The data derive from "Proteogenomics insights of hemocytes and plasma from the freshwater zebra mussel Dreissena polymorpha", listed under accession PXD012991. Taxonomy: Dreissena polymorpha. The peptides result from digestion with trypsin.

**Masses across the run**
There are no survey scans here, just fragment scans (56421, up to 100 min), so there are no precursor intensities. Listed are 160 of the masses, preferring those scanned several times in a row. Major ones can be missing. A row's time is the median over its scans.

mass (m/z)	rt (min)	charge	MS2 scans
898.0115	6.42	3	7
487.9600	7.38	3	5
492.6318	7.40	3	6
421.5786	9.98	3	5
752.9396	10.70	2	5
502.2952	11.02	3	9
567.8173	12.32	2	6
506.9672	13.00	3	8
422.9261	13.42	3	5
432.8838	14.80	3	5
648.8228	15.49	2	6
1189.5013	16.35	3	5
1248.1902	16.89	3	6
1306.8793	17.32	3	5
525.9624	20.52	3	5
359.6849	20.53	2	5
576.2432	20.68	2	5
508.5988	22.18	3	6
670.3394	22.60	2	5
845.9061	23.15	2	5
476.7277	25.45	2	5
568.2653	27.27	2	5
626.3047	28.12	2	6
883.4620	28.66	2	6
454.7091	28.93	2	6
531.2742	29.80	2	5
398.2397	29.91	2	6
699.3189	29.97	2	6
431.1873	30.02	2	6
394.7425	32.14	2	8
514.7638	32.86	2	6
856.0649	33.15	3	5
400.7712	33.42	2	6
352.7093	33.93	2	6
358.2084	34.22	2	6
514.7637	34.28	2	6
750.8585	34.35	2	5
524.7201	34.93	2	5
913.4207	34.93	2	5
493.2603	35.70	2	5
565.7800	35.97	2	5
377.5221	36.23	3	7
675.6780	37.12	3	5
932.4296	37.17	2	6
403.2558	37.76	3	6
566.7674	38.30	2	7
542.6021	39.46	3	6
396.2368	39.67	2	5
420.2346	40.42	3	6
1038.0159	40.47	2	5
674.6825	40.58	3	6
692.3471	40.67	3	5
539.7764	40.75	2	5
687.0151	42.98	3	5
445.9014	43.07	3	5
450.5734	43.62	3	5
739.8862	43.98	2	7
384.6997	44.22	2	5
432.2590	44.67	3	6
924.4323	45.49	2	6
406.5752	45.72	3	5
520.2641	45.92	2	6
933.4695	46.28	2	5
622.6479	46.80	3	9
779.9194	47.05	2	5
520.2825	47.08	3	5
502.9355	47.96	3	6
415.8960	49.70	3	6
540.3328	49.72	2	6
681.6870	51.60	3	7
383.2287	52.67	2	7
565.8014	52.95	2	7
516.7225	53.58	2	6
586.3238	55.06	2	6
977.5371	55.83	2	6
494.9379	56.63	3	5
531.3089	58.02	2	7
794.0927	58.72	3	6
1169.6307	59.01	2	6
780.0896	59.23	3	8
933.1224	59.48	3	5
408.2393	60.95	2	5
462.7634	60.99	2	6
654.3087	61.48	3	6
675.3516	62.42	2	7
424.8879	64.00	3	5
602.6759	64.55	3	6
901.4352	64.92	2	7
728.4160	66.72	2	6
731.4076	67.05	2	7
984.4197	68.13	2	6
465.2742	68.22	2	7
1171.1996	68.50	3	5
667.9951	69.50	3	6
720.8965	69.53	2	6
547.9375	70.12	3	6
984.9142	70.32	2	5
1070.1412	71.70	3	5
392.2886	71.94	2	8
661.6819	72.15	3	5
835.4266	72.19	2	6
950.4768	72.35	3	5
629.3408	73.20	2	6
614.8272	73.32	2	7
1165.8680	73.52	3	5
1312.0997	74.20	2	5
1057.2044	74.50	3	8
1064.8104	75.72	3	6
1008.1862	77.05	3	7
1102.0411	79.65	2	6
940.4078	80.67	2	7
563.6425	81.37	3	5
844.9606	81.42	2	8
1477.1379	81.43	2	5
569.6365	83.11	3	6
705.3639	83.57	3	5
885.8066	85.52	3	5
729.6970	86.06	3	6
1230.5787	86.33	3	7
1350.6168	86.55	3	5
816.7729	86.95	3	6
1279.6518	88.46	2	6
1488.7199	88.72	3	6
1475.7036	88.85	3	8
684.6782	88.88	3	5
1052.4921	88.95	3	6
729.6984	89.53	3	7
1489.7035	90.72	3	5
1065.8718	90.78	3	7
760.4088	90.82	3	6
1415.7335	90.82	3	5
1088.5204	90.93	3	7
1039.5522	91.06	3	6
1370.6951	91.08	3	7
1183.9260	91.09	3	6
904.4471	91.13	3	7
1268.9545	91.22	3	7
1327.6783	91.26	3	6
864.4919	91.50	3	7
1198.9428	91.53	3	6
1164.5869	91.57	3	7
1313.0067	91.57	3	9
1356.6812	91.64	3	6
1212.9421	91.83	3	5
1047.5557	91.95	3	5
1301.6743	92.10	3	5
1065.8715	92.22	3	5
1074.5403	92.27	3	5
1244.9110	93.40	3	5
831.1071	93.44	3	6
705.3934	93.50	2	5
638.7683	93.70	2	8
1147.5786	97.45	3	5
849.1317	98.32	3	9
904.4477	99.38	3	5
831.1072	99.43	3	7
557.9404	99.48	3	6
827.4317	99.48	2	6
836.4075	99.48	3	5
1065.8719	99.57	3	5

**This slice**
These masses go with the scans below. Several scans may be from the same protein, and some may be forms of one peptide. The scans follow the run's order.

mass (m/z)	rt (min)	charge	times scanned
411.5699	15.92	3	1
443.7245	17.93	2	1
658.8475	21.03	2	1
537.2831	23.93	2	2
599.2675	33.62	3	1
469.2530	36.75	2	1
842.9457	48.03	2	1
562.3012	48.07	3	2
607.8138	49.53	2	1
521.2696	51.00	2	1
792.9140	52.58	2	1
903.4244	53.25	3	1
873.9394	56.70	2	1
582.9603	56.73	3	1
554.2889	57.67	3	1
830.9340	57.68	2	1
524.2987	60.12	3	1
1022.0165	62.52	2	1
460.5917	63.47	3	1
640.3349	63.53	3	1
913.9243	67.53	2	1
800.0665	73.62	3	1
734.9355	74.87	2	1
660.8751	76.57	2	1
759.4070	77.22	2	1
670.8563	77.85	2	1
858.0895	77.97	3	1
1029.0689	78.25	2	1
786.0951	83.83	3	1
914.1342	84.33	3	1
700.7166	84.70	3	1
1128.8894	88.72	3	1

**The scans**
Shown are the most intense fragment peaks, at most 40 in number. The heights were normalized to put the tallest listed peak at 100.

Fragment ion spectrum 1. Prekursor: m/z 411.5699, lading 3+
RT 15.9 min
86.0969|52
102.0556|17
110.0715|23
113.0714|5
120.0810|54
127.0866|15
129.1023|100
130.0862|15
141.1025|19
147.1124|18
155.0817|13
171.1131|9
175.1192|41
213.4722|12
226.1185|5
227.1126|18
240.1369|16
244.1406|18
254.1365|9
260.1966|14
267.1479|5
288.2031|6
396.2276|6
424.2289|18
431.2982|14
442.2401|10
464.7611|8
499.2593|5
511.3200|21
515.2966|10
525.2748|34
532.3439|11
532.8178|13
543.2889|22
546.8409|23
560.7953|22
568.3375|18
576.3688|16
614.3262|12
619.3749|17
Sequence: SRPTTASTK(carb)IK
Chance of being right: 0.90
Other candidates: nothing close
Assigned peaks: 147.1124 -> y1 +K, 260.1966 -> y2 +I, 431.2982 -> y3 +K(carb), 532.3439 -> y4 +T, 619.3749 -> y5 +S, 244.1406 -> b2 +SR, 442.2401 -> b4 +PT, 543.2889 -> b5 +T, 614.3262 -> b6 +A, 129.1023 -> y1-H2O, 130.0862 -> y1-NH3, 227.1126 -> b2-NH3, 424.2289 -> b4-H2O, 525.2748 -> b5-H2O, 515.2966 -> a5, 86.0969 -> imm L/I

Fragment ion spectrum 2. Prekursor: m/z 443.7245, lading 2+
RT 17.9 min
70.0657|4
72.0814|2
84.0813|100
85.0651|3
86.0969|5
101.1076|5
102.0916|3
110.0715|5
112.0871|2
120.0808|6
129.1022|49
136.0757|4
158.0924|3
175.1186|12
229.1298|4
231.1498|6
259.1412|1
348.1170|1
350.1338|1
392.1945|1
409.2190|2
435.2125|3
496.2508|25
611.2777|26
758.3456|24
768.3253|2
Sequence: KFDSYAR
Chance of being right: 0.99
Other candidates: nothing close
Assigned peaks: 175.1186 -> y1 +R, 409.2190 -> y3 +YA, 496.2508 -> y4 +S, 611.2777 -> y5 +D, 758.3456 -> y6 +F, 158.0924 -> y1-NH3, 229.1298 -> y2-NH3, 392.1945 -> y3-NH3, 259.1412 -> b2-NH3, 101.1076 -> a1, 435.2125 -> prec-NH3²⁺, 350.1338 -> internal-FDS, 84.0813 -> imm K-NH3, 112.0871 -> imm R-NH3, 120.0808 -> imm F, 136.0757 -> imm Y

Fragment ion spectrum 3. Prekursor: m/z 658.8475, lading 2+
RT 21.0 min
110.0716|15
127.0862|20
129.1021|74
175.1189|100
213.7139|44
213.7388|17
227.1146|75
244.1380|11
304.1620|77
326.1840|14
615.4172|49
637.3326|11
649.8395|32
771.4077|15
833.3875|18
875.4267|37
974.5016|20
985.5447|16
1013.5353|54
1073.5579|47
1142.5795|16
Sequence: SRVVSQNLEER
Chance of being right: 0.99
Other candidates: nothing close
Assigned peaks: 175.1189 -> y1 +R, 304.1620 -> y2 +E, 875.4267 -> y7, 974.5016 -> y8 +V, 1073.5579 -> y9 +V, 244.1380 -> b2 +SR, 771.4077 -> b7, 1013.5353 -> b9 +LE, 1142.5795 -> b10 +E, 227.1146 -> b2-NH3, 326.1840 -> b3-NH3, 985.5447 -> a9, 649.8395 -> prec-H2O²⁺

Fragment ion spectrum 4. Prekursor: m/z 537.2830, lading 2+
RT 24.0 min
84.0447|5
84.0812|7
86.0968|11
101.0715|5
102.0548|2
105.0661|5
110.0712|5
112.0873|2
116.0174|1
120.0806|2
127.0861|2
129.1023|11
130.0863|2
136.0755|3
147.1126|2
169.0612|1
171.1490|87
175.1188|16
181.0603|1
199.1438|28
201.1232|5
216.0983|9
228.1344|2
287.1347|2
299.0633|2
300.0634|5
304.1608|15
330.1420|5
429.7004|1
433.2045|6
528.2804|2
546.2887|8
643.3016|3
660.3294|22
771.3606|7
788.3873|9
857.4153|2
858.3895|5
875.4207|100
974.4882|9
Compared with scan 3, the neutral mass is about 243.13 Da lighter. Shared peaks include scan 3's y1, y2, y7 and y8. Moved by the same mass: scan 3's b7 to 528.2804 (b5 here).
Sequence: VVSQNLEER
Chance of being right: 0.99
Other candidates: nothing close
Assigned peaks: 175.1188 -> y1 +R, 304.1608 -> y2 +E, 433.2045 -> y3 +E, 546.2887 -> y4 +L, 660.3294 -> y5 +N, 788.3873 -> y6 +Q, 875.4207 -> y7 +S, 974.4882 -> y8 +V, 199.1438 -> b2 +VV, 528.2804 -> b5 +SQN, 287.1347 -> y2-NH3, 643.3016 -> y5-NH3, 771.3606 -> y6-NH3, 857.4153 -> y7-H2O, 858.3895 -> y7-NH3, 429.7004 -> y7-NH3²⁺, 171.1490 -> a2, 216.0983 -> internal-SQ, 228.1344 -> internal-NL, 330.1420 -> internal-SQN, 84.0447 -> imm E-H2O, 86.0968 -> imm L/I, 101.0715 -> imm Q, 102.0548 -> imm E, 112.0873 -> imm R-NH3

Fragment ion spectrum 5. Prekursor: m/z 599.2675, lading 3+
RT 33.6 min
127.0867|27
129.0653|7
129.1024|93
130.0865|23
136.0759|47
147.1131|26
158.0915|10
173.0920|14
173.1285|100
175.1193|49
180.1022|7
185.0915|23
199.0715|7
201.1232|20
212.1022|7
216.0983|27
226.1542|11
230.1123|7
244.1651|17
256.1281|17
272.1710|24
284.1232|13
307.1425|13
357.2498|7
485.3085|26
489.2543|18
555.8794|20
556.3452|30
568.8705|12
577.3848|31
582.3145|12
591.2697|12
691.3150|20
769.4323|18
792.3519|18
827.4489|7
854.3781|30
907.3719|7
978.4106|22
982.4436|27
Sequence: SLTTAESQADNSFHC(cam)K
Chance of being right: 0.90
Other candidates: nothing close
Assigned peaks: 147.1131 -> y1 +K, 307.1425 -> y2 +C(cam), 591.2697 -> y4 +FH, 792.3519 -> y6 +NS, 907.3719 -> y7 +D, 978.4106 -> y8 +A, 201.1232 -> b2 +SL, 129.1024 -> y1-H2O, 130.0865 -> y1-NH3, 173.1285 -> a2

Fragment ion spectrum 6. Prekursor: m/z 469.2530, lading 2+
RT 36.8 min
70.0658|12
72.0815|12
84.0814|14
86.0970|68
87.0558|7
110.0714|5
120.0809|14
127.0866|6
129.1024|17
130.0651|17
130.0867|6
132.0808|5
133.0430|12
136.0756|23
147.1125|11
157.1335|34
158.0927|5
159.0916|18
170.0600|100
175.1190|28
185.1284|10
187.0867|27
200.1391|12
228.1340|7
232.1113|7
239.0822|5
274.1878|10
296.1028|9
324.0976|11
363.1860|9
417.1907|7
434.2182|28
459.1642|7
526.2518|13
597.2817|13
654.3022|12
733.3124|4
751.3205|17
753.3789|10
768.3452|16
Sequence: ALNIYSEK
Chance of being right: 0.99
Other candidates: nothing close
Assigned peaks: 147.1125 -> y1 +K, 363.1860 -> y3 +SE, 526.2518 -> y4 +Y, 753.3789 -> y6 +NI, 185.1284 -> b2 +AL, 129.1024 -> y1-H2O, 130.0867 -> y1-NH3, 157.1335 -> a2, 84.0814 -> imm K-NH3, 86.0970 -> imm L/I, 87.0558 -> imm N, 136.0756 -> imm Y

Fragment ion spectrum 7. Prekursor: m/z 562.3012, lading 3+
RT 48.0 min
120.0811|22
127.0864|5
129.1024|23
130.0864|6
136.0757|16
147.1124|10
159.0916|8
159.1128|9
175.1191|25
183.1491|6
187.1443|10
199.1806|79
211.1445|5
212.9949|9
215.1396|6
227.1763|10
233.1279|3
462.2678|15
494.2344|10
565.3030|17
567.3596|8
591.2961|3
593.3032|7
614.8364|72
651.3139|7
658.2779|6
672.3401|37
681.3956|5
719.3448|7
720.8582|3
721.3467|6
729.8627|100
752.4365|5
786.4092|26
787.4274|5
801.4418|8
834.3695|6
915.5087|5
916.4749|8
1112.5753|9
Sequence: LIDDVGRDEPITSVR
Chance of being right: 0.99
Other candidates: nothing close
Assigned peaks: 175.1191 -> y1 +R, 462.2678 -> y4 +TSV, 801.4418 -> y7 +EPI, 916.4749 -> y8 +D, 565.3030 -> y10²⁺ +GR, 614.8364 -> y11²⁺ +V, 729.8627 -> y13²⁺ +DD, 786.4092 -> y14²⁺ +I, 227.1763 -> b2 +LI, 1112.5753 -> y10-NH3, 720.8582 -> y13-H2O²⁺, 721.3467 -> y13-NH3²⁺, 199.1806 -> a2, 183.1491 -> internal-PI-CO, 187.1443 -> internal-IT-CO, 211.1445 -> internal-PI, 215.1396 -> internal-IT

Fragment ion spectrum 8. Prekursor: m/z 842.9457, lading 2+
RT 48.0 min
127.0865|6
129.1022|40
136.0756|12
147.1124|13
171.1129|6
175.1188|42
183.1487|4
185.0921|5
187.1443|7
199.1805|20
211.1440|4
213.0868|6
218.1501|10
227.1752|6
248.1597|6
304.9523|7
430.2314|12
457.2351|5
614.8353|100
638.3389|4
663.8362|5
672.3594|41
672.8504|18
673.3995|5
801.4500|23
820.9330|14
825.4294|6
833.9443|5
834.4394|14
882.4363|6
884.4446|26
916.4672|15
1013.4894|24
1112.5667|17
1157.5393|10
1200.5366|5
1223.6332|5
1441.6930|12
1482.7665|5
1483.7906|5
Same neutral mass as scan 7, at another charge and at about the same time. The peaks in common include scan 7's b2, y1, y7, y8 and y11²⁺.
Sequence: LIDDVGRDEPITSVR
Chance of being right: 0.99
Other candidates: nothing close
Assigned peaks: 175.1188 -> y1 +R, 801.4500 -> y7, 916.4672 -> y8 +D, 614.8353 -> y11²⁺ +VGR, 672.3594 -> y12²⁺ +D, 227.1752 -> b2 +LI, 457.2351 -> b4 +DD, 884.4446 -> b8, 1013.4894 -> b9 +E, 1223.6332 -> b11 +PI, 1112.5667 -> y10-NH3, 663.8362 -> y12-NH3²⁺, 1441.6930 -> y13-NH3, 199.1805 -> a2, 833.9443 -> prec-H2O²⁺, 834.4394 -> prec-NH3²⁺, 183.1487 -> internal-PI-CO, 211.1440 -> internal-PI

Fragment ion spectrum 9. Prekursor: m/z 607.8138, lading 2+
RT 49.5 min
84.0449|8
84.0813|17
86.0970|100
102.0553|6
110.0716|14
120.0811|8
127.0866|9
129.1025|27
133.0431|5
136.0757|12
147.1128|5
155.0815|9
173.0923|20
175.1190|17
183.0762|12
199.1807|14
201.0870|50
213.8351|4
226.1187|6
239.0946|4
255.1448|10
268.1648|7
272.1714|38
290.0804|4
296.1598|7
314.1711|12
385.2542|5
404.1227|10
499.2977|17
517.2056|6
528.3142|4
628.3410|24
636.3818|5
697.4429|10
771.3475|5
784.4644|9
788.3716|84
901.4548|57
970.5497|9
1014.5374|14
Sequence: EAIIC(cam)ENIPR
Chance of being right: 0.99
Other candidates: nothing close
Assigned peaks: 175.1190 -> y1 +R, 272.1714 -> y2 +P, 385.2542 -> y3 +I, 499.2977 -> y4 +N, 628.3410 -> y5 +E, 788.3716 -> y6 +C(cam), 901.4548 -> y7 +I, 1014.5374 -> y8 +I, 201.0870 -> b2 +EA, 314.1711 -> b3 +I, 255.1448 -> y2-NH3, 771.3475 -> y6-NH3, 183.0762 -> b2-H2O, 296.1598 -> b3-H2O, 102.0553 -> a1, 173.0923 -> a2, 290.0804 -> internal-C(cam)E, 404.1227 -> internal-C(cam)EN, 517.2056 -> internal-IC(cam)EN, 84.0449 -> imm E-H2O, 86.0970 -> imm L/I, 133.0431 -> imm C(cam)

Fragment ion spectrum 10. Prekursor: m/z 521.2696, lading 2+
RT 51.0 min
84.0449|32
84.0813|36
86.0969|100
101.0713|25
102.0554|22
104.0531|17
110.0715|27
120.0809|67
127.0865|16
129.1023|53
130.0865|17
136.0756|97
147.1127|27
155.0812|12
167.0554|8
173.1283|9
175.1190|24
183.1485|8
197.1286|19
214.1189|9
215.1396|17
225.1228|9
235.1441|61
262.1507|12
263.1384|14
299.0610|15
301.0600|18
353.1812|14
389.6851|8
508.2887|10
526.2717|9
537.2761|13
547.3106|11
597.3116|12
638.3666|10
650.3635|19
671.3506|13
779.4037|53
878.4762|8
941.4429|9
Sequence: YVEIQFSR
Chance of being right: 0.99
Other candidates: nothing close
Assigned peaks: 175.1190 -> y1 +R, 262.1507 -> y2 +S, 537.2761 -> y4 +QF, 650.3635 -> y5 +I, 779.4037 -> y6 +E, 878.4762 -> y7 +V, 263.1384 -> b2 +YV, 235.1441 -> a2, 84.0449 -> imm E-H2O, 86.0969 -> imm L/I, 101.0713 -> imm Q, 102.0554 -> imm E, 120.0809 -> imm F, 136.0756 -> imm Y

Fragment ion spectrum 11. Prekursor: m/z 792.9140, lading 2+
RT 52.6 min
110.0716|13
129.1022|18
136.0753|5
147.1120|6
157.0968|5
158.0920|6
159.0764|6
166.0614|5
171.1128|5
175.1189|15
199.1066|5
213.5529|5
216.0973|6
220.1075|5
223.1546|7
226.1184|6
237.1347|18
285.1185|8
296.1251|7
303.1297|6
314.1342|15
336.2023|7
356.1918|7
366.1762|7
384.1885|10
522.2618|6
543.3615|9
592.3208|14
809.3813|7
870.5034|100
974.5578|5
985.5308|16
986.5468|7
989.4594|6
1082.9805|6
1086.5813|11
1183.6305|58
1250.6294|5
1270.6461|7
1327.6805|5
Sequence: VGTGSPTDPTEAALIR
Chance of being right: 0.99
Other candidates: nothing close
Assigned peaks: 175.1189 -> y1 +R, 543.3615 -> y5, 870.5034 -> y8 +PTE, 985.5308 -> y9 +D, 1086.5813 -> y10 +T, 1183.6305 -> y11 +P, 592.3208 -> y11²⁺, 1327.6805 -> y13 +GS, 157.0968 -> b2 +VG, 158.0920 -> y1-NH3, 384.1885 -> b5-H2O, 129.1022 -> a2, 159.0764 -> internal-GT, 171.1128 -> internal-PT-CO, 199.1066 -> internal-PT, 216.0973 -> internal-GTG, 296.1251 -> internal-PTD-H2O, 303.1297 -> internal-GTGS, 314.1342 -> internal-PTD

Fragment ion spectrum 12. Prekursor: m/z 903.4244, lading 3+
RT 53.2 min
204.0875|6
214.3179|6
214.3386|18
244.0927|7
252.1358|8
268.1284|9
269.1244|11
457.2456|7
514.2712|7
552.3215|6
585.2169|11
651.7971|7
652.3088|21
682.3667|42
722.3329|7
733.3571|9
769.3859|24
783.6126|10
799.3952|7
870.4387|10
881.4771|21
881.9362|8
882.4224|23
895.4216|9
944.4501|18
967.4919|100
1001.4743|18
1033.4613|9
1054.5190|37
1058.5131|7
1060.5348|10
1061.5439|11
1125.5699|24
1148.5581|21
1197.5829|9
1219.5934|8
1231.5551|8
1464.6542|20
Sequence: NATLGLNDPDADADQAASPTSPAGPNAR at M+1
Chance of being right: 0.90
Other candidates: nothing close
Assigned peaks: 514.2712 -> y5, 682.3667 -> y7 +PA, 769.3859 -> y8 +S, 870.4387 -> y9 +T, 967.4919 -> y10 +P, 1054.5190 -> y11 +S, 1125.5699 -> y12 +A, 457.2456 -> b5, 799.3952 -> b8 +LND, 269.1244 -> b3-H2O, 552.3215 -> b6-H2O, 244.0927 -> internal-DQ, 585.2169 -> internal-PDADAD

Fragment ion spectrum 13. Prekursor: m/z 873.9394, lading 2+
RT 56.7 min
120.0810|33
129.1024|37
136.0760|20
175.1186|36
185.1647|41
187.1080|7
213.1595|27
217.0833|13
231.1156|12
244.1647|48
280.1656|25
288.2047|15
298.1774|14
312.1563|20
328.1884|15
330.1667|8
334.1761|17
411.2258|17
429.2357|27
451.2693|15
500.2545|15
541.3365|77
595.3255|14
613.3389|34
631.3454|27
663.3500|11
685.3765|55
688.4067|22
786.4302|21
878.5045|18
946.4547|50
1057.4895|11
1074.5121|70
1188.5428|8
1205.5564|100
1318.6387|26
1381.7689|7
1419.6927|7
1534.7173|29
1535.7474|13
Sequence: LVDTLMQC(cam)TPHYIR
Chance of being right: 0.99
Other candidates: nothing close
Assigned peaks: 175.1186 -> y1 +R, 288.2047 -> y2 +I, 451.2693 -> y3 +Y, 685.3765 -> y5 +PH, 786.4302 -> y6 +T, 946.4547 -> y7 +C(cam), 1074.5121 -> y8 +Q, 1205.5564 -> y9 +M, 1318.6387 -> y10 +L, 1419.6927 -> y11 +T, 1534.7173 -> y12 +D, 213.1595 -> b2 +LV, 328.1884 -> b3 +D, 429.2357 -> b4 +T, 1057.4895 -> y8-NH3, 1188.5428 -> y9-NH3, 411.2258 -> b4-H2O, 185.1647 -> a2, 217.0833 -> internal-DT, 312.1563 -> internal-DTL-H2O, 330.1667 -> internal-DTL, 136.0760 -> imm Y

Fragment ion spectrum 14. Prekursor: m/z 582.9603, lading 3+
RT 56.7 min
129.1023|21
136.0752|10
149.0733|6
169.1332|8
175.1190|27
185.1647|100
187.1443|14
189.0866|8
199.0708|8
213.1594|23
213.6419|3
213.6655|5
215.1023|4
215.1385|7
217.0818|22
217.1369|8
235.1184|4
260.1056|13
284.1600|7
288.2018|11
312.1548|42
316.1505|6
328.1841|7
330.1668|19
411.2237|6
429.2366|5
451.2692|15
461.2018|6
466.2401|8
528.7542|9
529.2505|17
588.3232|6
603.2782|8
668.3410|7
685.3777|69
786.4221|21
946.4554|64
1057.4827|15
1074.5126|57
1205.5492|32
Same neutral mass as scan 13, at another charge and at about the same time. The peaks in common include that scan's y1, y2, y3, y5, y6, y7, y8 and y9.
Sequence: LVDTLMQC(cam)TPHYIR
Chance of being right: 0.99
Other candidates: nothing close
Assigned peaks: 175.1190 -> y1 +R, 288.2018 -> y2 +I, 451.2692 -> y3 +Y, 588.3232 -> y4 +H, 685.3777 -> y5 +P, 786.4221 -> y6 +T, 946.4554 -> y7 +C(cam), 1074.5126 -> y8 +Q, 1205.5492 -> y9 +M, 603.2782 -> y9²⁺, 213.1594 -> b2 +LV, 328.1841 -> b3 +D, 429.2366 -> b4 +T, 668.3410 -> y5-NH3, 1057.4827 -> y8-NH3, 528.7542 -> y8-H2O²⁺, 529.2505 -> y8-NH3²⁺, 411.2237 -> b4-H2O, 185.1647 -> a2, 187.1443 -> internal-TL-CO, 189.0866 -> internal-DT-CO, 199.0708 -> internal-DT-H2O, 215.1023 -> internal-VD, 215.1385 -> internal-TL, 217.0818 -> internal-DT, 235.1184 -> internal-PH, 260.1056 -> internal-MQ, 312.1548 -> internal-DTL-H2O, 316.1505 -> internal-VDT, 330.1668 -> internal-DTL, 461.2018 -> internal-DTLM, 136.0752 -> imm Y

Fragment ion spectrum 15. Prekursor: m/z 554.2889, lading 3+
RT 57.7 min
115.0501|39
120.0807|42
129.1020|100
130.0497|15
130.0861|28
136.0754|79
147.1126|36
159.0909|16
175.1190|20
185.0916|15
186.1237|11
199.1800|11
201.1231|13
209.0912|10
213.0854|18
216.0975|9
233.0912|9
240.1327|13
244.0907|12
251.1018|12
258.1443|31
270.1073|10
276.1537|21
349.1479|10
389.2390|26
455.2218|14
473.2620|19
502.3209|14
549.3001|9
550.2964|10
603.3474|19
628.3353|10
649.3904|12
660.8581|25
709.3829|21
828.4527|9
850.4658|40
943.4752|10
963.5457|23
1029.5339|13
Sequence: GGEPDGGKISNFLLEK
Chance of being right: 0.99
Other candidates: nothing close
Assigned peaks: 147.1126 -> y1 +K, 276.1537 -> y2 +E, 389.2390 -> y3 +L, 502.3209 -> y4 +L, 649.3904 -> y5 +F, 850.4658 -> y7 +SN, 963.5457 -> y8 +I, 603.3474 -> y11²⁺ +GGK, 660.8581 -> y12²⁺ +D, 709.3829 -> y13²⁺ +P, 473.2620 -> y13³⁺, 115.0501 -> b2 +GG, 244.0907 -> b3 +E, 129.1020 -> y1-H2O, 130.0861 -> y1-NH3, 258.1443 -> y2-H2O, 216.0975 -> a3, 185.0916 -> internal-PD-CO, 186.1237 -> internal-GK, 201.1231 -> internal-IS, 213.0854 -> internal-PD, 270.1073 -> internal-PDG, 349.1479 -> internal-SNF, 455.2218 -> internal-PDGGK, 120.0807 -> imm F

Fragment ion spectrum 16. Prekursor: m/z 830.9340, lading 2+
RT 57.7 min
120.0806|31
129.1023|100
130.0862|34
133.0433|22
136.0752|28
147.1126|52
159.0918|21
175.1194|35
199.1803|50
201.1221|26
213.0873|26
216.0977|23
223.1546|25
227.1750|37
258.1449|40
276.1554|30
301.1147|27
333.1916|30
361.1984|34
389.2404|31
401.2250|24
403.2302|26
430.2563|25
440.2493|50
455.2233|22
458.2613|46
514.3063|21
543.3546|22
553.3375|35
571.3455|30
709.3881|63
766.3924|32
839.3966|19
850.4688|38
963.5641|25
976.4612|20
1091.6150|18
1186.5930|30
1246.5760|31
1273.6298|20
The same neutral mass as scan 15, at another charge and at about the same time. The peaks in common include scan 15's y1, y2, y3, y7 and y13²⁺.
Sequence: GGEPDGGKISNFLLEK
Chance of being right: 0.90
Other candidates: nothing close
Assigned peaks: 147.1126 -> y1 +K, 276.1554 -> y2 +E, 389.2404 -> y3 +L, 850.4688 -> y7, 709.3881 -> y13²⁺, 129.1023 -> y1-H2O, 130.0862 -> y1-NH3, 258.1449 -> y2-H2O, 216.0977 -> a3, 455.2233 -> internal-PDGGK, 120.0806 -> imm F

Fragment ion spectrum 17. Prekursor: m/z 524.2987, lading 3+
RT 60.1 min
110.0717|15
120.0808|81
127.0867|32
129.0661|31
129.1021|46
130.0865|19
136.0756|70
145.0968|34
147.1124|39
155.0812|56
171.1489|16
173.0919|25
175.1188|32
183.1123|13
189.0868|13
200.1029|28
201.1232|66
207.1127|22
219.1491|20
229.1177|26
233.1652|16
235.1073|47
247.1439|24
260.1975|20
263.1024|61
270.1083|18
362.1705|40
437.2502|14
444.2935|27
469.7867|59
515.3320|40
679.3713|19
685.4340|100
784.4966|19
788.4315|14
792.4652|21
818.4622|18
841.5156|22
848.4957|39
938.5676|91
Sequence: ATDFVVPGPGKLEIK
Chance of being right: 0.90
Other candidates: nothing close
Assigned peaks: 147.1124 -> y1 +K, 260.1975 -> y2 +I, 784.4966 -> y7, 841.5156 -> y8 +G, 938.5676 -> y9 +P, 469.7867 -> y9²⁺, 173.0919 -> b2 +AT, 129.1021 -> y1-H2O, 130.0865 -> y1-NH3, 155.0812 -> b2-H2O, 270.1083 -> b3-H2O, 145.0968 -> a2, 362.1705 -> internal-DFV, 437.2502 -> internal-PGPGK, 120.0808 -> imm F

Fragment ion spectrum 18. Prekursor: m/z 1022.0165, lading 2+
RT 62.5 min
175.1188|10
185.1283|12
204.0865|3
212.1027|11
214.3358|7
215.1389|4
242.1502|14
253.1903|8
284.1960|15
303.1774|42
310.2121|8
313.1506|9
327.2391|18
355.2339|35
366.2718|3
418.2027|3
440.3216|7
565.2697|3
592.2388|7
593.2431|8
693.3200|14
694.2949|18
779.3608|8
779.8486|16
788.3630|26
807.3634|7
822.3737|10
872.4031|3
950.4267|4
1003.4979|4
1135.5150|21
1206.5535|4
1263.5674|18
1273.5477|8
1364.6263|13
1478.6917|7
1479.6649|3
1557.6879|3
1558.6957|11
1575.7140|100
Sequence: IALGLPNTGAGQQEQFDQR
Chance of being right: 0.98
Other candidates: nothing close
Assigned peaks: 175.1188 -> y1 +R, 303.1774 -> y2 +Q, 418.2027 -> y3 +D, 565.2697 -> y4 +F, 693.3200 -> y5 +Q, 822.3737 -> y6 +E, 950.4267 -> y7 +Q, 1135.5150 -> y9 +GQ, 1206.5535 -> y10 +A, 1263.5674 -> y11 +G, 1364.6263 -> y12 +T, 1575.7140 -> y14 +PN, 788.3630 -> y14²⁺, 185.1283 -> b2 +IA, 355.2339 -> b4 +LG, 1557.6879 -> y14-H2O, 1558.6957 -> y14-NH3, 779.3608 -> y14-H2O²⁺, 779.8486 -> y14-NH3²⁺, 327.2391 -> a4, 212.1027 -> internal-PN, 242.1502 -> internal-ALG, 284.1960 -> internal-LGL, 313.1506 -> internal-PNT

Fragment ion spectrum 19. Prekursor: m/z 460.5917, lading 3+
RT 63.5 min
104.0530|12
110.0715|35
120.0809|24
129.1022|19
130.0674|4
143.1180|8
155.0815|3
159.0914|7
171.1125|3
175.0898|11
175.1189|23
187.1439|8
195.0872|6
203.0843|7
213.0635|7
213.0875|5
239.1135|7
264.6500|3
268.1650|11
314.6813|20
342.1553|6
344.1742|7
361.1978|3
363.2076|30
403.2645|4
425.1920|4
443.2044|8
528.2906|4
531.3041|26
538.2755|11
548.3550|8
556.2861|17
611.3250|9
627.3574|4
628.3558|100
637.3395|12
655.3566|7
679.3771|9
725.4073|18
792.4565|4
Sequence: FGHTLVPPGLWR
Chance of being right: 0.99
Other candidates: nothing close
Assigned peaks: 175.1189 -> y1 +R, 361.1978 -> y2 +W, 531.3041 -> y4 +GL, 628.3558 -> y5 +P, 314.6813 -> y5²⁺, 725.4073 -> y6 +P, 363.2076 -> y6²⁺, 342.1553 -> b3 +FGH, 443.2044 -> b4 +T, 556.2861 -> b5 +L, 655.3566 -> b6 +V, 344.1742 -> y2-NH3, 611.3250 -> y5-NH3, 425.1920 -> b4-H2O, 538.2755 -> b5-H2O, 637.3395 -> b6-H2O, 528.2906 -> a5, 627.3574 -> a6, 143.1180 -> internal-GL-CO, 155.0815 -> internal-PG, 171.1125 -> internal-GL, 195.0872 -> internal-GH, 239.1135 -> internal-HT, 268.1650 -> internal-PGL, 110.0715 -> imm H, 120.0809 -> imm F, 159.0914 -> imm W

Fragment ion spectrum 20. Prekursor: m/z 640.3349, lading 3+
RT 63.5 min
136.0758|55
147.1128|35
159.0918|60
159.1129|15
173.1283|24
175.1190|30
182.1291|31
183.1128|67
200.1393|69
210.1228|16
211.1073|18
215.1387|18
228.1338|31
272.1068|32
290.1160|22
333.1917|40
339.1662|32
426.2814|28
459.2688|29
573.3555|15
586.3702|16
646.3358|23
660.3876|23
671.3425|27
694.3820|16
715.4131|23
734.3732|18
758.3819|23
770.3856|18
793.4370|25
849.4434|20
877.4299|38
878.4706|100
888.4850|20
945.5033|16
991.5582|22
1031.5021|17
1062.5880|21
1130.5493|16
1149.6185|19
Sequence: RIGVFSC(cam)GPGPMTLAVEK
Chance of being right: 0.90
Other candidates: nothing close
Assigned peaks: 147.1128 -> y1 +K, 888.4850 -> y8, 945.5033 -> y9 +G, 426.2814 -> b4, 573.3555 -> b5 +F, 660.3876 -> b6 +S, 877.4299 -> b8 +C(cam)G, 1031.5021 -> b10 +PG, 849.4434 -> a8

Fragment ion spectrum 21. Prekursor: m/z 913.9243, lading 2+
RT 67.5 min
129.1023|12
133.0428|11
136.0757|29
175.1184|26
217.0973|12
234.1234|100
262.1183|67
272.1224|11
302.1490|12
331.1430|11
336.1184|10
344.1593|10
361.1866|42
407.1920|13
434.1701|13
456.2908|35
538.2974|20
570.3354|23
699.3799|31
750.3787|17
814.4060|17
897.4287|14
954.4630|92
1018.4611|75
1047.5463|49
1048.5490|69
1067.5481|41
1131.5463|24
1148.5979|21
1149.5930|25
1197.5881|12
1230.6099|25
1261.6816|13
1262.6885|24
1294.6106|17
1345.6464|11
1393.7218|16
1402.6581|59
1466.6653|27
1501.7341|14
Sequence: NFVGDYIGM(ox)DENPALR
Chance of being right: 0.99
Other candidates: nothing close
Assigned peaks: 175.1184 -> y1 +R, 456.2908 -> y4 +PAL, 570.3354 -> y5 +N, 699.3799 -> y6 +E, 814.4060 -> y7 +D, 1018.4611 -> y9 +GM(ox), 1131.5463 -> y10 +I, 1294.6106 -> y11 +Y, 1466.6653 -> y13 +GD, 262.1183 -> b2 +NF, 361.1866 -> b3 +V, 954.4630 -> y9-CH4SO, 1067.5481 -> y10-CH4SO, 1230.6099 -> y11-CH4SO, 1402.6581 -> y13-CH4SO, 1501.7341 -> y14-CH4SO, 344.1593 -> b3-NH3, 234.1234 -> a2, 272.1224 -> internal-VGD, 336.1184 -> internal-GDY, 136.0757 -> imm Y
Apparently also in the isolation window: TNM(ox)AMLTPSIPDYTVR [z=2] - 434.1701 -> b4, 538.2974 -> y4, 750.3787 -> y6, 1047.5463 -> y9, 1148.5979 -> y10, 1261.6816 -> y11

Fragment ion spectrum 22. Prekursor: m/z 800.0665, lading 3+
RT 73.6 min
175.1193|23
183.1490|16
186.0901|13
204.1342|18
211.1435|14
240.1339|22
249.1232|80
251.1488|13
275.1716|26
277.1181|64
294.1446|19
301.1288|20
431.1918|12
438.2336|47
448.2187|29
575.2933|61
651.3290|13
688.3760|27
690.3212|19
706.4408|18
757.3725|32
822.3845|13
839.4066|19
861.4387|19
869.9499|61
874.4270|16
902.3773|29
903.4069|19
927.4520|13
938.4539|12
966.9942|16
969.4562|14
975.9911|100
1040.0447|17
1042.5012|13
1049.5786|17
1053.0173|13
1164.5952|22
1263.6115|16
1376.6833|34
Sequence: unassigned

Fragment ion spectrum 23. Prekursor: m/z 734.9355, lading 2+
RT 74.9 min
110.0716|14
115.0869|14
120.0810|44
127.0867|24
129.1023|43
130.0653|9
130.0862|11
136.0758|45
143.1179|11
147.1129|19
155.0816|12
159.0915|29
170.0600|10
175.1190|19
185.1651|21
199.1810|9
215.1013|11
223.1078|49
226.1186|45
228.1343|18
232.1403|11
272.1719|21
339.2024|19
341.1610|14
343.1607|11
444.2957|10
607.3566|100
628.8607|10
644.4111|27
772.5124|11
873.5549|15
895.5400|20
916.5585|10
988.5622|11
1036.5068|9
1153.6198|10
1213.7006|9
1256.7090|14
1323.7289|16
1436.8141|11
Sequence: (carb)-LVPGWTKSIVIGR
Chance of being right: 0.70
Other candidates: nothing close
Assigned peaks: 175.1190 -> y1 +R, 232.1403 -> y2 +G, 444.2957 -> y4 +VI, 644.4111 -> y6 +SI, 772.5124 -> y7 +K, 873.5549 -> y8 +T, 1213.7006 -> y11 +PGW, 607.3566 -> y11²⁺, 129.1023 -> a1, 341.1610 -> internal-PGW, 159.0915 -> imm W

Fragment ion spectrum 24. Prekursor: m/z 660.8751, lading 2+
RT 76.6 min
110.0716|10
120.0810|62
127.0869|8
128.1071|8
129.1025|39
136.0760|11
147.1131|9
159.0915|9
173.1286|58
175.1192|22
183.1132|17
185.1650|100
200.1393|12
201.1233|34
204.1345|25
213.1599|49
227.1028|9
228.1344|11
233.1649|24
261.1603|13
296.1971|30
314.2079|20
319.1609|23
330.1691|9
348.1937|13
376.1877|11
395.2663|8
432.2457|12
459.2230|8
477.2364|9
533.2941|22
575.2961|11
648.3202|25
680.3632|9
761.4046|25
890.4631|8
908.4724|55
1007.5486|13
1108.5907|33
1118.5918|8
Sequence: IVTVFLDTIDGK
Chance of being right: 0.99
Other candidates: nothing close
Assigned peaks: 147.1131 -> y1 +K, 204.1345 -> y2 +G, 319.1609 -> y3 +D, 432.2457 -> y4 +I, 533.2941 -> y5 +T, 648.3202 -> y6 +D, 761.4046 -> y7 +L, 908.4724 -> y8 +F, 1007.5486 -> y9 +V, 1108.5907 -> y10 +T, 213.1599 -> b2 +IV, 314.2079 -> b3 +T, 129.1025 -> y1-H2O, 890.4631 -> y8-H2O, 296.1971 -> b3-H2O, 395.2663 -> b4-H2O, 185.1650 -> a2, 173.1286 -> internal-VT-CO, 183.1132 -> internal-VT-H2O, 201.1233 -> internal-VT, 233.1649 -> internal-FL-CO, 261.1603 -> internal-FL, 330.1691 -> internal-LDT, 348.1937 -> internal-TVF, 376.1877 -> internal-FLD, 477.2364 -> internal-FLDT, 120.0810 -> imm F

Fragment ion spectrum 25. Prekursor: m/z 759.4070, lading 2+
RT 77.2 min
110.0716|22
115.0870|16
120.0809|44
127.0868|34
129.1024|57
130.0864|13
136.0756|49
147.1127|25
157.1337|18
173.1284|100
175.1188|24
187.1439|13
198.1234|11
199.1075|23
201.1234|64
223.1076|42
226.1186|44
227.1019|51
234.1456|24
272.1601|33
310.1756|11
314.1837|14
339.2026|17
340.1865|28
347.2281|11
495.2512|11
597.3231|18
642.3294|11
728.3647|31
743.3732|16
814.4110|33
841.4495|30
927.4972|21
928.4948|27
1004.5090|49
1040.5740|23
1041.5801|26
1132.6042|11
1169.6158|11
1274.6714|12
Sequence: TVAAK(carb)YIMSYISK
Chance of being right: 0.75
Other candidates: (carb)-TVAAKYIMSYISK, 0.05
The peaks do not settle the modification site.
Assigned peaks (best match): 147.1127 -> y1 +K, 234.1456 -> y2 +S, 347.2281 -> y3 +I, 597.3231 -> y5 +SY, 728.3647 -> y6 +M, 841.4495 -> y7 +I, 1004.5090 -> y8 +Y, 201.1234 -> b2 +TV, 272.1601 -> b3 +A, 129.1024 -> y1-H2O, 130.0864 -> y1-NH3, 173.1284 -> a2, 314.1837 -> internal-AAK(carb), 136.0756 -> imm Y

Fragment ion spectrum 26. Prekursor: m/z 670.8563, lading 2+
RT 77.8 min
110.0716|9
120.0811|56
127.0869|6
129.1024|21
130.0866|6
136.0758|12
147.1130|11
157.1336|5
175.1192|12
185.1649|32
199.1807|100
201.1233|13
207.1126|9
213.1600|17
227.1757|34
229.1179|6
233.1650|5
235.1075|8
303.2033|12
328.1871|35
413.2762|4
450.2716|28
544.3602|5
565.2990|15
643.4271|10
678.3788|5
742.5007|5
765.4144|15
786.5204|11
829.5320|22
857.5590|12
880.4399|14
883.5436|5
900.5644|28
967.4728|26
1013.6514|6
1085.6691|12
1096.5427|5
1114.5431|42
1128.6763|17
Sequence: LIFSDSIDFGVK
Chance of being right: 0.99
Other candidates: nothing close
Assigned peaks: 147.1130 -> y1 +K, 303.2033 -> y3 +GV, 450.2716 -> y4 +F, 565.2990 -> y5 +D, 678.3788 -> y6 +I, 765.4144 -> y7 +S, 880.4399 -> y8 +D, 967.4728 -> y9 +S, 1114.5431 -> y10 +F, 227.1757 -> b2 +LI, 129.1024 -> y1-H2O, 130.0866 -> y1-NH3, 199.1807 -> a2, 201.1233 -> internal-SI, 207.1126 -> internal-FS-CO, 229.1179 -> internal-ID, 235.1075 -> internal-FS, 120.0811 -> imm F

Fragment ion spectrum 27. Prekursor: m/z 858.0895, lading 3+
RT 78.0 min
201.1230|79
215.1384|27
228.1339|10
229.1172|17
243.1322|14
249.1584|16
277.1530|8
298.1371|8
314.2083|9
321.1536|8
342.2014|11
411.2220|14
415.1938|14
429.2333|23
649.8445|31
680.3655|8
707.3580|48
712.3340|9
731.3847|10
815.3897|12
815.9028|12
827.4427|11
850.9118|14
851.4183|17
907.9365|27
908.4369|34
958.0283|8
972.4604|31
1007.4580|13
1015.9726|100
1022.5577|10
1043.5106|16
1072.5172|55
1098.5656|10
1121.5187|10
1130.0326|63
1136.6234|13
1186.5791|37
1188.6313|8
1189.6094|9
Sequence: SLLDLSENATDDRVSEFTAAVYR
Chance of being right: 0.99
Other candidates: nothing close
Assigned peaks: 680.3655 -> y6, 827.4427 -> y7 +F, 1043.5106 -> y9 +SE, 649.8445 -> y11²⁺ +RV, 707.3580 -> y12²⁺ +D, 815.3897 -> y14²⁺ +TD, 850.9118 -> y15²⁺ +A, 907.9365 -> y16²⁺ +N, 972.4604 -> y17²⁺ +E, 1015.9726 -> y18²⁺ +S, 1072.5172 -> y19²⁺ +L, 1130.0326 -> y20²⁺ +D, 1186.5791 -> y21²⁺ +L, 201.1230 -> b2 +SL, 314.2083 -> b3 +L, 429.2333 -> b4 +D, 321.1536 -> y2-NH3, 1007.4580 -> y18-NH3²⁺, 1121.5187 -> y20-NH3²⁺, 411.2220 -> b4-H2O, 229.1172 -> internal-LD, 342.2014 -> internal-LLD, 851.4183 -> y15²⁺ iso1, 908.4369 -> y16²⁺ iso1

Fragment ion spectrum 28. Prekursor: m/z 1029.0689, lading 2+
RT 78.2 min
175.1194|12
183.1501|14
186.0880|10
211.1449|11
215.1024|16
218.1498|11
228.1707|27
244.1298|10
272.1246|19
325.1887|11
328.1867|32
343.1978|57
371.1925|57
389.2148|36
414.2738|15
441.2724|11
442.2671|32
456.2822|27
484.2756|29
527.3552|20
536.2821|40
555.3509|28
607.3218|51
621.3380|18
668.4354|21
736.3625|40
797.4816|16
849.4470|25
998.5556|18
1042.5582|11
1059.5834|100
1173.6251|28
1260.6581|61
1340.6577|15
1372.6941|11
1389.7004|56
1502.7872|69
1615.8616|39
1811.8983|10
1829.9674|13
Sequence: VKDVILESNPLLEAFGNAK
Chance of being right: 0.99
Other candidates: nothing close
Assigned peaks: 218.1498 -> y2 +AK, 389.2148 -> y4 +GN, 536.2821 -> y5 +F, 607.3218 -> y6 +A, 736.3625 -> y7 +E, 849.4470 -> y8 +L, 1059.5834 -> y10 +PL, 1173.6251 -> y11 +N, 1260.6581 -> y12 +S, 1389.7004 -> y13 +E, 1502.7872 -> y14 +L, 1615.8616 -> y15 +I, 1829.9674 -> y17 +DV, 228.1707 -> b2 +VK, 343.1978 -> b3 +D, 442.2671 -> b4 +V, 555.3509 -> b5 +I, 668.4354 -> b6 +L, 797.4816 -> b7 +E, 998.5556 -> b9 +SN, 1042.5582 -> y10-NH3, 211.1449 -> b2-NH3, 325.1887 -> b3-H2O, 414.2738 -> a4, 527.3552 -> a5, 186.0880 -> internal-NA, 215.1024 -> internal-DV, 244.1298 -> internal-KD, 328.1867 -> internal-DVI, 441.2724 -> internal-DVIL, 456.2822 -> internal-KDVI

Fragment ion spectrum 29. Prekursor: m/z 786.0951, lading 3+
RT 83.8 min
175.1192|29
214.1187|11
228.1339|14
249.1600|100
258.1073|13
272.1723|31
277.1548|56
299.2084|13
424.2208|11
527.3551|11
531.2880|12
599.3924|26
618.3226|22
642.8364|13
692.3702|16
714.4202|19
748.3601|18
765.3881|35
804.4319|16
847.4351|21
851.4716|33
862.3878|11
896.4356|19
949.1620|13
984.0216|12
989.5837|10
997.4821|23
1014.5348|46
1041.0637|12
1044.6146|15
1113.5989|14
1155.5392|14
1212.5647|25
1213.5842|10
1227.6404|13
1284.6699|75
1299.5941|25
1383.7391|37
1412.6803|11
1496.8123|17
Sequence: YLLGGVEQLVGNVYHDTLIPR
Chance of being right: 0.99
Other candidates: nothing close
Assigned peaks: 175.1192 -> y1 +R, 272.1723 -> y2 +P, 599.3924 -> y5 +TLI, 714.4202 -> y6 +D, 851.4716 -> y7 +H, 1014.5348 -> y8 +Y, 1113.5989 -> y9 +V, 1227.6404 -> y10 +N, 1284.6699 -> y11 +G, 642.8364 -> y11²⁺, 1383.7391 -> y12 +V, 692.3702 -> y12²⁺, 1496.8123 -> y13 +L, 984.0216 -> y18²⁺, 277.1548 -> b2 +YL, 804.4319 -> y14-NH3²⁺, 249.1600 -> a2, 214.1187 -> internal-NV, 228.1339 -> internal-LGG, 258.1073 -> internal-EQ

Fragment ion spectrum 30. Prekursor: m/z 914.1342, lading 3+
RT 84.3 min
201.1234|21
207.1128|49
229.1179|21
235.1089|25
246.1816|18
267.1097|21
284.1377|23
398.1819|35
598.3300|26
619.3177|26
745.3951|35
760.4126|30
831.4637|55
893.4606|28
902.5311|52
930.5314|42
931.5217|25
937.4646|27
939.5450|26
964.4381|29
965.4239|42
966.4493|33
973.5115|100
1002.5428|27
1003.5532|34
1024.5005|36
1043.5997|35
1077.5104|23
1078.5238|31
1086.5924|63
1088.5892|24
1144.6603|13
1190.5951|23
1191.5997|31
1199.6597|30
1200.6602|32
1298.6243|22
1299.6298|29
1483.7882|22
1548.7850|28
Sequence: NRDVLFIDLIQ(deam)LM(ox)QSSDNDFIVK
Chance of being right: 0.40
Other candidates: NRDVLFIDLIQLM(ox)Q(deam)SSDNDFIVK, 0.30; NRDVLFIDLIQLM(ox)QSSDNDFIVK at M+1, 0.15
Either deamidation, or the instrument picked a heavier isotope.
Assigned peaks (best match): 246.1816 -> y2 +VK, 937.4646 -> y8, 1024.5005 -> y9 +S, 598.3300 -> b5, 745.3951 -> b6 +F, 973.5115 -> b8 +ID, 1086.5924 -> b9 +L, 893.4606 -> b15-H2O²⁺

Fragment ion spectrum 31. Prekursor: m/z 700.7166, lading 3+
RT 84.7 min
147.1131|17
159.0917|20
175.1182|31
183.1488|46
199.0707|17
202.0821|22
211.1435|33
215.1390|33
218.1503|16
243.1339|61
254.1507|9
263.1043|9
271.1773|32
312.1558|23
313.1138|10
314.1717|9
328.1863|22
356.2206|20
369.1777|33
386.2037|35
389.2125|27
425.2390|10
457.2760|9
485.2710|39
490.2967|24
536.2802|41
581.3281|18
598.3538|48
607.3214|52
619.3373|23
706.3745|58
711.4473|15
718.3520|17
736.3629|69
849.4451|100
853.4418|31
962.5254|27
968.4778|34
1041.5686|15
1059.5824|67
Relative to scan 28, this peptide measures about 43.00 Da heavier. Shared peaks include that scan's y2, y4, y5, y6, y7, y8 and y10. Shifted by that mass: scan 28's b2 to 271.1773, b3 to 386.2037, b4 to 485.2710, b5 to 598.3538, b6 to 711.4473.
Sequence: VK(carb)DVILESNPLLEAFGNAK
Chance of being right: 0.65
Other candidates: (carb)-VKDVILESNPLLEAFGNAK, 0.25
The peaks do not settle the modification site.
Assigned peaks (best match): 147.1131 -> y1 +K, 218.1503 -> y2 +A, 389.2125 -> y4 +GN, 536.2802 -> y5 +F, 607.3214 -> y6 +A, 736.3629 -> y7 +E, 849.4451 -> y8 +L, 962.5254 -> y9 +L, 1059.5824 -> y10 +P, 271.1773 -> b2 +VK(carb), 386.2037 -> b3 +D, 485.2710 -> b4 +V, 598.3538 -> b5 +I, 711.4473 -> b6 +L, 356.2206 -> b6²⁺, 1041.5686 -> b9 +ESN, 718.3520 -> y7-H2O, 254.1507 -> b2-NH3, 369.1777 -> b3-NH3, 581.3281 -> b5-NH3, 457.2760 -> a4, 183.1488 -> internal-PL-CO, 202.0821 -> internal-SN, 211.1435 -> internal-PL, 215.1390 -> internal-LE-CO, 243.1339 -> internal-LE, 314.1717 -> internal-LEA, 328.1863 -> internal-DVI

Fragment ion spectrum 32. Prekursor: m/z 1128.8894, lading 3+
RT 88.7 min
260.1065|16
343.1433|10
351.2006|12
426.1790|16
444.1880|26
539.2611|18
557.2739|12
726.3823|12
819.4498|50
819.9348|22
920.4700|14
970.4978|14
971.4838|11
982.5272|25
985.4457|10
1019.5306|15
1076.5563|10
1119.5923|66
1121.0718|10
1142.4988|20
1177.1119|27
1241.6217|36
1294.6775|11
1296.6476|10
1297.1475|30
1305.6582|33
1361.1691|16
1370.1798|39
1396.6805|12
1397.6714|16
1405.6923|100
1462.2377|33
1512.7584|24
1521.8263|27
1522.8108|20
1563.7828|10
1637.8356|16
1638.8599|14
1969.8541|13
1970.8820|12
Sequence: GMATTIAEQEDSIVVSDLTESVFGPLEFSRR
Chance of being right: 0.90
Other candidates: nothing close
Assigned peaks: 1294.6775 -> y11, 1637.8356 -> y14 +LTE, 819.4498 -> y14²⁺, 920.4700 -> y16²⁺ +SD, 1019.5306 -> y18²⁺ +VV, 1119.5923 -> y20²⁺ +SI, 1177.1119 -> y21²⁺ +D, 1241.6217 -> y22²⁺ +E, 1305.6582 -> y23²⁺ +Q, 1370.1798 -> y24²⁺ +E, 1405.6923 -> y25²⁺ +A, 1462.2377 -> y26²⁺ +I, 1512.7584 -> y27²⁺ +T, 260.1065 -> b3 +GMA, 1296.6476 -> y23-H2O²⁺, 1297.1475 -> y23-NH3²⁺, 1361.1691 -> y24-H2O²⁺, 1396.6805 -> y25-H2O²⁺, 343.1433 -> b4-H2O, 444.1880 -> b5-H2O, 557.2739 -> b6-H2O

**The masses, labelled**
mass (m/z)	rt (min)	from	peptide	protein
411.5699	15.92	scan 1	SRPTTASTK(carb)IK	Uncharacterized protein (A0A9D4KJ51)
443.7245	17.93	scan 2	KFDSYAR	Uncharacterized protein (A0A9D4KJ51)
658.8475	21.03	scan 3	SRVVSQNLEER	Uncharacterized protein (A0A9D4KJ51)
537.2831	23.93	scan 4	VVSQNLEER	Uncharacterized protein (A0A9D4KJ51)
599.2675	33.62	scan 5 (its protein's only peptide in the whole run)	SLTTAESQADNSFHC(cam)K	RanBP-type and C3HC4-type zinc finger-containing protein 1 (A0A9D4E611) (rests on one peptide)
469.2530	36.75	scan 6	ALNIYSEK	Uncharacterized protein (A0A9D4KJ51)
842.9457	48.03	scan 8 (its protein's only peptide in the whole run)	LIDDVGRDEPITSVR	Uncharacterized protein (A0A9D4DWR6) (rests on one peptide)
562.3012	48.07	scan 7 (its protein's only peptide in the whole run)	LIDDVGRDEPITSVR	Uncharacterized protein (A0A9D4DWR6) (rests on one peptide)
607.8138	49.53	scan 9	EAIIC(cam)ENIPR	Isocitrate dehydrogenase [NADP] (A0A9D4R7W7)
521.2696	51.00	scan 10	YVEIQFSR	Uncharacterized protein (A0A9D4KJ51)
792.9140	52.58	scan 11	VGTGSPTDPTEAALIR	Uncharacterized protein (A0A9D4L8B6)
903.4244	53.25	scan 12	NATLGLNDPDADADQAASPTSPAGPNAR at M+1	NAD(P)H oxidase (H2O2-forming) (A0A9D4KQH8)
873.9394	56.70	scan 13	LVDTLMQC(cam)TPHYIR	Uncharacterized protein (A0A9D4KJ51)
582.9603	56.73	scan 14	LVDTLMQC(cam)TPHYIR	Uncharacterized protein (A0A9D4KJ51)
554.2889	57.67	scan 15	GGEPDGGKISNFLLEK	Uncharacterized protein (A0A9D4KJ51)
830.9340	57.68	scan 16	GGEPDGGKISNFLLEK	Uncharacterized protein (A0A9D4KJ51)
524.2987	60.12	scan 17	ATDFVVPGPGKLEIK	Isocitrate dehydrogenase [NADP] (A0A9D4R7W7)
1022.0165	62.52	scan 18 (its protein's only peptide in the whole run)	IALGLPNTGAGQQEQFDQR	SKI-interacting protein SKIP SNW domain-containing protein (A0A9D4L9K2) (rests on one peptide)
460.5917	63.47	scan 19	FGHTLVPPGLWR	NAD(P)H oxidase (H2O2-forming) (A0A9D4KQH8)
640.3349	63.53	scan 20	RIGVFSC(cam)GPGPMTLAVEK	NAD(P)H oxidase (H2O2-forming) (A0A9D4KQH8)
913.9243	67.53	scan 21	NFVGDYIGM(ox)DENPALR	Uncharacterized protein (A0A9D4KJ51)
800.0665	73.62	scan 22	not assigned	-
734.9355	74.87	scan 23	(carb)-LVPGWTKSIVIGR (uncertain)	Isocitrate dehydrogenase [NADP] (A0A9D4R7W7), if the peptide is right
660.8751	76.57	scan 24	IVTVFLDTIDGK	NAD(P)H oxidase (H2O2-forming) (A0A9D4KQH8)
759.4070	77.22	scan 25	TVAAK(carb)YIMSYISK (uncertain)	Uncharacterized protein (A0A9D4KJ51), if the peptide is right
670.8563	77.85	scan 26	LIFSDSIDFGVK	Uncharacterized protein (A0A9D4KJ51)
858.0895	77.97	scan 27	SLLDLSENATDDRVSEFTAAVYR	NAD(P)H oxidase (H2O2-forming) (A0A9D4KQH8)
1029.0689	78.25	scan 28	VKDVILESNPLLEAFGNAK	Uncharacterized protein (A0A9D4KJ51)
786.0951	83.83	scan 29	YLLGGVEQLVGNVYHDTLIPR	Eukaryotic translation initiation factor 5 (A0A9D4L8E5)
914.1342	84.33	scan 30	NRDVLFIDLIQ(deam)LM(ox)QSSDNDFIVK (uncertain)	Uncharacterized protein (A0A9D4KJ51)
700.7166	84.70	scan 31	VK(carb)DVILESNPLLEAFGNAK (site uncertain)	Uncharacterized protein (A0A9D4KJ51)
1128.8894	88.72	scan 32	GMATTIAEQEDSIVVSDLTESVFGPLEFSRR	NAD(P)H oxidase (H2O2-forming) (A0A9D4KQH8)

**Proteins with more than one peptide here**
- Scans 1, 2, 3, 4, 6, 10, 13, 14, 15, 16, 21, 26, 28, 30 and 31: 12 peptides of Uncharacterized protein (DPMN_114026, A0A9D4KJ51). These scans cover residues 41-48, 119-137, 150-184, 498-520, 532-542, 548-561, 670-676, 716-731 and 848-859 of its 1085 residues. Scan 25 may belong here too.
- Scans 9 and 17: 2 peptides of Isocitrate dehydrogenase [NADP] (DPMN_100112, A0A9D4R7W7). These scans cover residues 98-107 and 129-143 of its 399 residues. Scan 23 may belong here too.
- Scans 12, 19, 20, 24, 27 and 32: 6 peptides of NAD(P)H oxidase (H2O2-forming) (DPMN_117365, A0A9D4KQH8). These scans cover residues 355-366, 412-442, 696-707, 934-956, 986-1013 and 1580-1597 of its 1617 residues.